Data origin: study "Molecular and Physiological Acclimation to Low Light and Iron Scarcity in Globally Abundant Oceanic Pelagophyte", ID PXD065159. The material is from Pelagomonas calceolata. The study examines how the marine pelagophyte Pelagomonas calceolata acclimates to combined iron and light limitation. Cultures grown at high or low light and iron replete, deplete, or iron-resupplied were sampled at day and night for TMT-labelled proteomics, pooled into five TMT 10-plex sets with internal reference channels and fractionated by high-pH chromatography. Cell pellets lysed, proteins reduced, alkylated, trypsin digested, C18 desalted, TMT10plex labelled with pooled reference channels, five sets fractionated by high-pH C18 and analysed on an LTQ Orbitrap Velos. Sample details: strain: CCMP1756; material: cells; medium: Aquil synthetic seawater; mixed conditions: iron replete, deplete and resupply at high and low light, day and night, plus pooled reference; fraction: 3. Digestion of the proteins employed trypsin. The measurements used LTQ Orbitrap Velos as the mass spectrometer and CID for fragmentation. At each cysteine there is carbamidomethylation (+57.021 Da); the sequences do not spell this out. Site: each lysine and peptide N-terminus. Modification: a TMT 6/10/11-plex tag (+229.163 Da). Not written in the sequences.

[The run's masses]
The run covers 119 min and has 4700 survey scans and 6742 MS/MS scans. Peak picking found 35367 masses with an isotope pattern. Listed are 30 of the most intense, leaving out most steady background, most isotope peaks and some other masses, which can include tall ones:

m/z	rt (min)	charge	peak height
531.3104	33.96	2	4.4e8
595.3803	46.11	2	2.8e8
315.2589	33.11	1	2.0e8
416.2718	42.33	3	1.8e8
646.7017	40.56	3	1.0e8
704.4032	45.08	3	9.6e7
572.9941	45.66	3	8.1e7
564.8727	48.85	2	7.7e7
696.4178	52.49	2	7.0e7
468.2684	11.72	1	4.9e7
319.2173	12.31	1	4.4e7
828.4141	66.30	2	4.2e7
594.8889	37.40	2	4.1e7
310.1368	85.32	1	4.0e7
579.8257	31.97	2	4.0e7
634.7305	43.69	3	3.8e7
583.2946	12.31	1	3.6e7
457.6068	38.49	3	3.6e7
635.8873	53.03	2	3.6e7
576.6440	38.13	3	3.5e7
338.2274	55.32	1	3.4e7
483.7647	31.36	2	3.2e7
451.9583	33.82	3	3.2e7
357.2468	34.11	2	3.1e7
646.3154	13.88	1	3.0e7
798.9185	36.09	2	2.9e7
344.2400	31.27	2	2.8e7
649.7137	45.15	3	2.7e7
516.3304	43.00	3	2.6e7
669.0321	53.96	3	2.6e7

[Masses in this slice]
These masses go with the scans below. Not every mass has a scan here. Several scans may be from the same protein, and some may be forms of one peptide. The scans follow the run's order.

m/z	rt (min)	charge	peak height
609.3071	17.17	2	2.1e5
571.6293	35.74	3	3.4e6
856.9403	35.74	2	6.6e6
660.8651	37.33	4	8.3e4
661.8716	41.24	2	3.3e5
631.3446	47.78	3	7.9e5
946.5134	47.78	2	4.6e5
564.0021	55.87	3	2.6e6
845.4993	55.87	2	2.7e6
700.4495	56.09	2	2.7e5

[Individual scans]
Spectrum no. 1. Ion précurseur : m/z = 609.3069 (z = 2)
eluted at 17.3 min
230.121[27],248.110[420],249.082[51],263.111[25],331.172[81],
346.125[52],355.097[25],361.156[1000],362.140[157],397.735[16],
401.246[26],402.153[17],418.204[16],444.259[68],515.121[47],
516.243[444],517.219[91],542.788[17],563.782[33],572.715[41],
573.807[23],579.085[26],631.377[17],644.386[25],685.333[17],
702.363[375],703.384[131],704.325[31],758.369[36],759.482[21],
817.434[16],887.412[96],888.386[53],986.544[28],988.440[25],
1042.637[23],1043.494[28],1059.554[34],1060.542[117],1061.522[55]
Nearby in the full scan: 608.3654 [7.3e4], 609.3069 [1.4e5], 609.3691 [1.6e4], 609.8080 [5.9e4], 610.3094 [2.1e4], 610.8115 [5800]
Peak labels: y7 at 702.36, b2 +GN at 401.25, b3 +D at 516.24, b6 +AGN at 758.37, b7 +E at 887.41, b9 +VG at 1043.49, y7-NH3 at 685.33
Best match: GNDAGNEVGR (confidence 0.99)
Source protein: Uncharacterized protein (PECAL_3P17300, A0A8J2SJL6)

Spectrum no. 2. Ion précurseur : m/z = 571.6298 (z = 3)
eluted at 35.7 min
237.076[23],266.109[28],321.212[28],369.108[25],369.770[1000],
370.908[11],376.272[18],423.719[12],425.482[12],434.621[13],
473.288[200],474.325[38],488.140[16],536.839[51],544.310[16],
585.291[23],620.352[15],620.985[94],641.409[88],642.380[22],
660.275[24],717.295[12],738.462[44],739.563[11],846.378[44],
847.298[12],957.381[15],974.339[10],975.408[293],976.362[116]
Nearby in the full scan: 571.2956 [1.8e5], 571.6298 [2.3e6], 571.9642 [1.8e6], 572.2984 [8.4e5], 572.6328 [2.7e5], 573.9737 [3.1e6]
Peak labels: y1 +K at 376.27, y4 +PAP at 641.41, y4^2 at 321.21, y5 +P at 738.46, b6 at 846.38, b7 +E at 975.41, b7-H2O at 957.38
Best match: ADDEGEEPPAPK (confidence 0.85) / none of these (confidence 0.15)
Source protein: Peroxisomal membrane protein MPV17 (PECAL_5P10660, A0A8J2ST67)

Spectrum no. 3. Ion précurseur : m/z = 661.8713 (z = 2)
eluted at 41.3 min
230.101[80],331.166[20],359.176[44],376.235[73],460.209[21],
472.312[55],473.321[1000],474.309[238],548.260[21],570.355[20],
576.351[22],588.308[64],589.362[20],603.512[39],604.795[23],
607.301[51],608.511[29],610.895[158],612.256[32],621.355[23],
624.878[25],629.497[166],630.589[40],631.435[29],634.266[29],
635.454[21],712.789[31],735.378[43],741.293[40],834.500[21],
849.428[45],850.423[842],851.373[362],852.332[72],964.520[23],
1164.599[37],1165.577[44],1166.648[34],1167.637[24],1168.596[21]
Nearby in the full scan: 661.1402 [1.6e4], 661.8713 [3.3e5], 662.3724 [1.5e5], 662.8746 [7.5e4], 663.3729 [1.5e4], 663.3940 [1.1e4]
Peak labels: y2 +PK at 473.32, y6 at 964.52, b3 +ETQ at 588.31, b4 +F at 735.38
Best match: ETQFDPK (confidence 0.99)
Source protein: Uncharacterized protein (PECAL_5P28160, A0A8J2SVQ1)

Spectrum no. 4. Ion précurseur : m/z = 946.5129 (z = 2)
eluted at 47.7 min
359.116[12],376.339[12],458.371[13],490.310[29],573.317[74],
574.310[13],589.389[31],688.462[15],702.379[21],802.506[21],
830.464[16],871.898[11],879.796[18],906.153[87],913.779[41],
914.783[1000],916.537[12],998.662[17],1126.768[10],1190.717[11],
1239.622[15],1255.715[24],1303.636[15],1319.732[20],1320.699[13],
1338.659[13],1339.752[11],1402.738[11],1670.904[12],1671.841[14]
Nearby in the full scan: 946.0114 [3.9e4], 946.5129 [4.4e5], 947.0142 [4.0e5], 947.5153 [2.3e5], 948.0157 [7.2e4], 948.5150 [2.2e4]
Peak labels: y2 +NK at 490.31, y3 +V at 589.39, y4 +V at 688.46, y5 +N at 802.51, y8 +QM[Oxidation]L at 1190.72, y9 +E at 1319.73, b3 +EVD at 573.32, b4 +E at 702.38, b9 at 1303.64, b10 +V at 1402.74
Best match: EVDEQM[Oxidation]LNVVNK (confidence 0.90)
Source protein: Tubulin beta chain (PCAL00307_LOCUS15968, A0A6S8X193)

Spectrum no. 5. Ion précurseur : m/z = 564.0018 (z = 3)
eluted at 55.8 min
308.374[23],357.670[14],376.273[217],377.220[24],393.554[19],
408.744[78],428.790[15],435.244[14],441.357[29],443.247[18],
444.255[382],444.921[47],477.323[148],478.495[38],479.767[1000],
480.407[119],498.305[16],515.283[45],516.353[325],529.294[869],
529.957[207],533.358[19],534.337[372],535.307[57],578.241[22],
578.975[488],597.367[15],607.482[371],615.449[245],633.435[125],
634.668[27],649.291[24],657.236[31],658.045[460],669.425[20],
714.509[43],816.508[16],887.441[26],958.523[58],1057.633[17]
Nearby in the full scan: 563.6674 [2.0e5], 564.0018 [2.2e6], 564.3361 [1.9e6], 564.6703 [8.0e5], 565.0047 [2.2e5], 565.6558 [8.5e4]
Peak labels: y1 +K at 376.27, y2 +T at 477.32, y3 +G at 534.34, y4 +V at 633.44, b8 at 958.52, y3-H2O at 516.35, y7-H2O^2 at 428.79
Best match: AAEPAFAAVVGTK (confidence 0.90)
Source protein: RanBP2-type domain-containing protein (PECAL_3P20520, A0A8J2SQL7)

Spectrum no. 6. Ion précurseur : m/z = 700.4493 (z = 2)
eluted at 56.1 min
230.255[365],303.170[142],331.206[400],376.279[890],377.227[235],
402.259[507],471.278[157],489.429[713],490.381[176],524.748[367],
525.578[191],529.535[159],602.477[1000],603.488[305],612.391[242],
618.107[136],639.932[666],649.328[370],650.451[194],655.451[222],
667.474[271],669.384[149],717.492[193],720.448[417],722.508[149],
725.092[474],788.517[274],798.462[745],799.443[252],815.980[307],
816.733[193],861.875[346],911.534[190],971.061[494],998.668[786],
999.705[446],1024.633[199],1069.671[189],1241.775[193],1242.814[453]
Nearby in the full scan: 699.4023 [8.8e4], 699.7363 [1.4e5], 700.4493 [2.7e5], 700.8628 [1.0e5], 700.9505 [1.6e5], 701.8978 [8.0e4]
Peak labels: y1 +K at 376.28, y4 +DII at 717.49, y5 +A at 788.52, y7 +PI at 998.67, y8 +A at 1069.67, b1 +T at 331.21, b2 +A at 402.26, b4 +PI at 612.39, b6 +AD at 798.46, b7 +I at 911.53, b8 +I at 1024.63
Best match: TAPIADIIK (confidence 0.99)
Source protein: JmjC domain-containing protein (PCAL00307_LOCUS15679, A0A7S4EAA4)

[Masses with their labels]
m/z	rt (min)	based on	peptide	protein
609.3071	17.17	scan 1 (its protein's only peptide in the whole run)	GNDAGNEVGR	Uncharacterized protein (A0A8J2SJL6) (rests on one peptide)
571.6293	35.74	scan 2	ADDEGEEPPAPK	Peroxisomal membrane protein MPV17 (A0A8J2ST67)
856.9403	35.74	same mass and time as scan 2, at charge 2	ADDEGEEPPAPK	Peroxisomal membrane protein MPV17 (A0A8J2ST67)
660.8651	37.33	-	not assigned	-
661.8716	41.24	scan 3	ETQFDPK	Uncharacterized protein (A0A8J2SVQ1)
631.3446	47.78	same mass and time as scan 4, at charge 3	EVDEQM[Oxidation]LNVVNK	Tubulin beta chain (A0A6S8X193)
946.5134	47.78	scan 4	EVDEQM[Oxidation]LNVVNK	Tubulin beta chain (A0A6S8X193)
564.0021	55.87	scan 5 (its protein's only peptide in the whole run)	AAEPAFAAVVGTK	RanBP2-type domain-containing protein (A0A8J2SQL7) (rests on one peptide)
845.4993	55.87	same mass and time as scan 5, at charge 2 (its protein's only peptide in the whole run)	AAEPAFAAVVGTK	RanBP2-type domain-containing protein (A0A8J2SQL7) (rests on one peptide)
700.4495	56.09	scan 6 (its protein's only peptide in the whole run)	TAPIADIIK	JmjC domain-containing protein (A0A7S4EAA4) (rests on one peptide)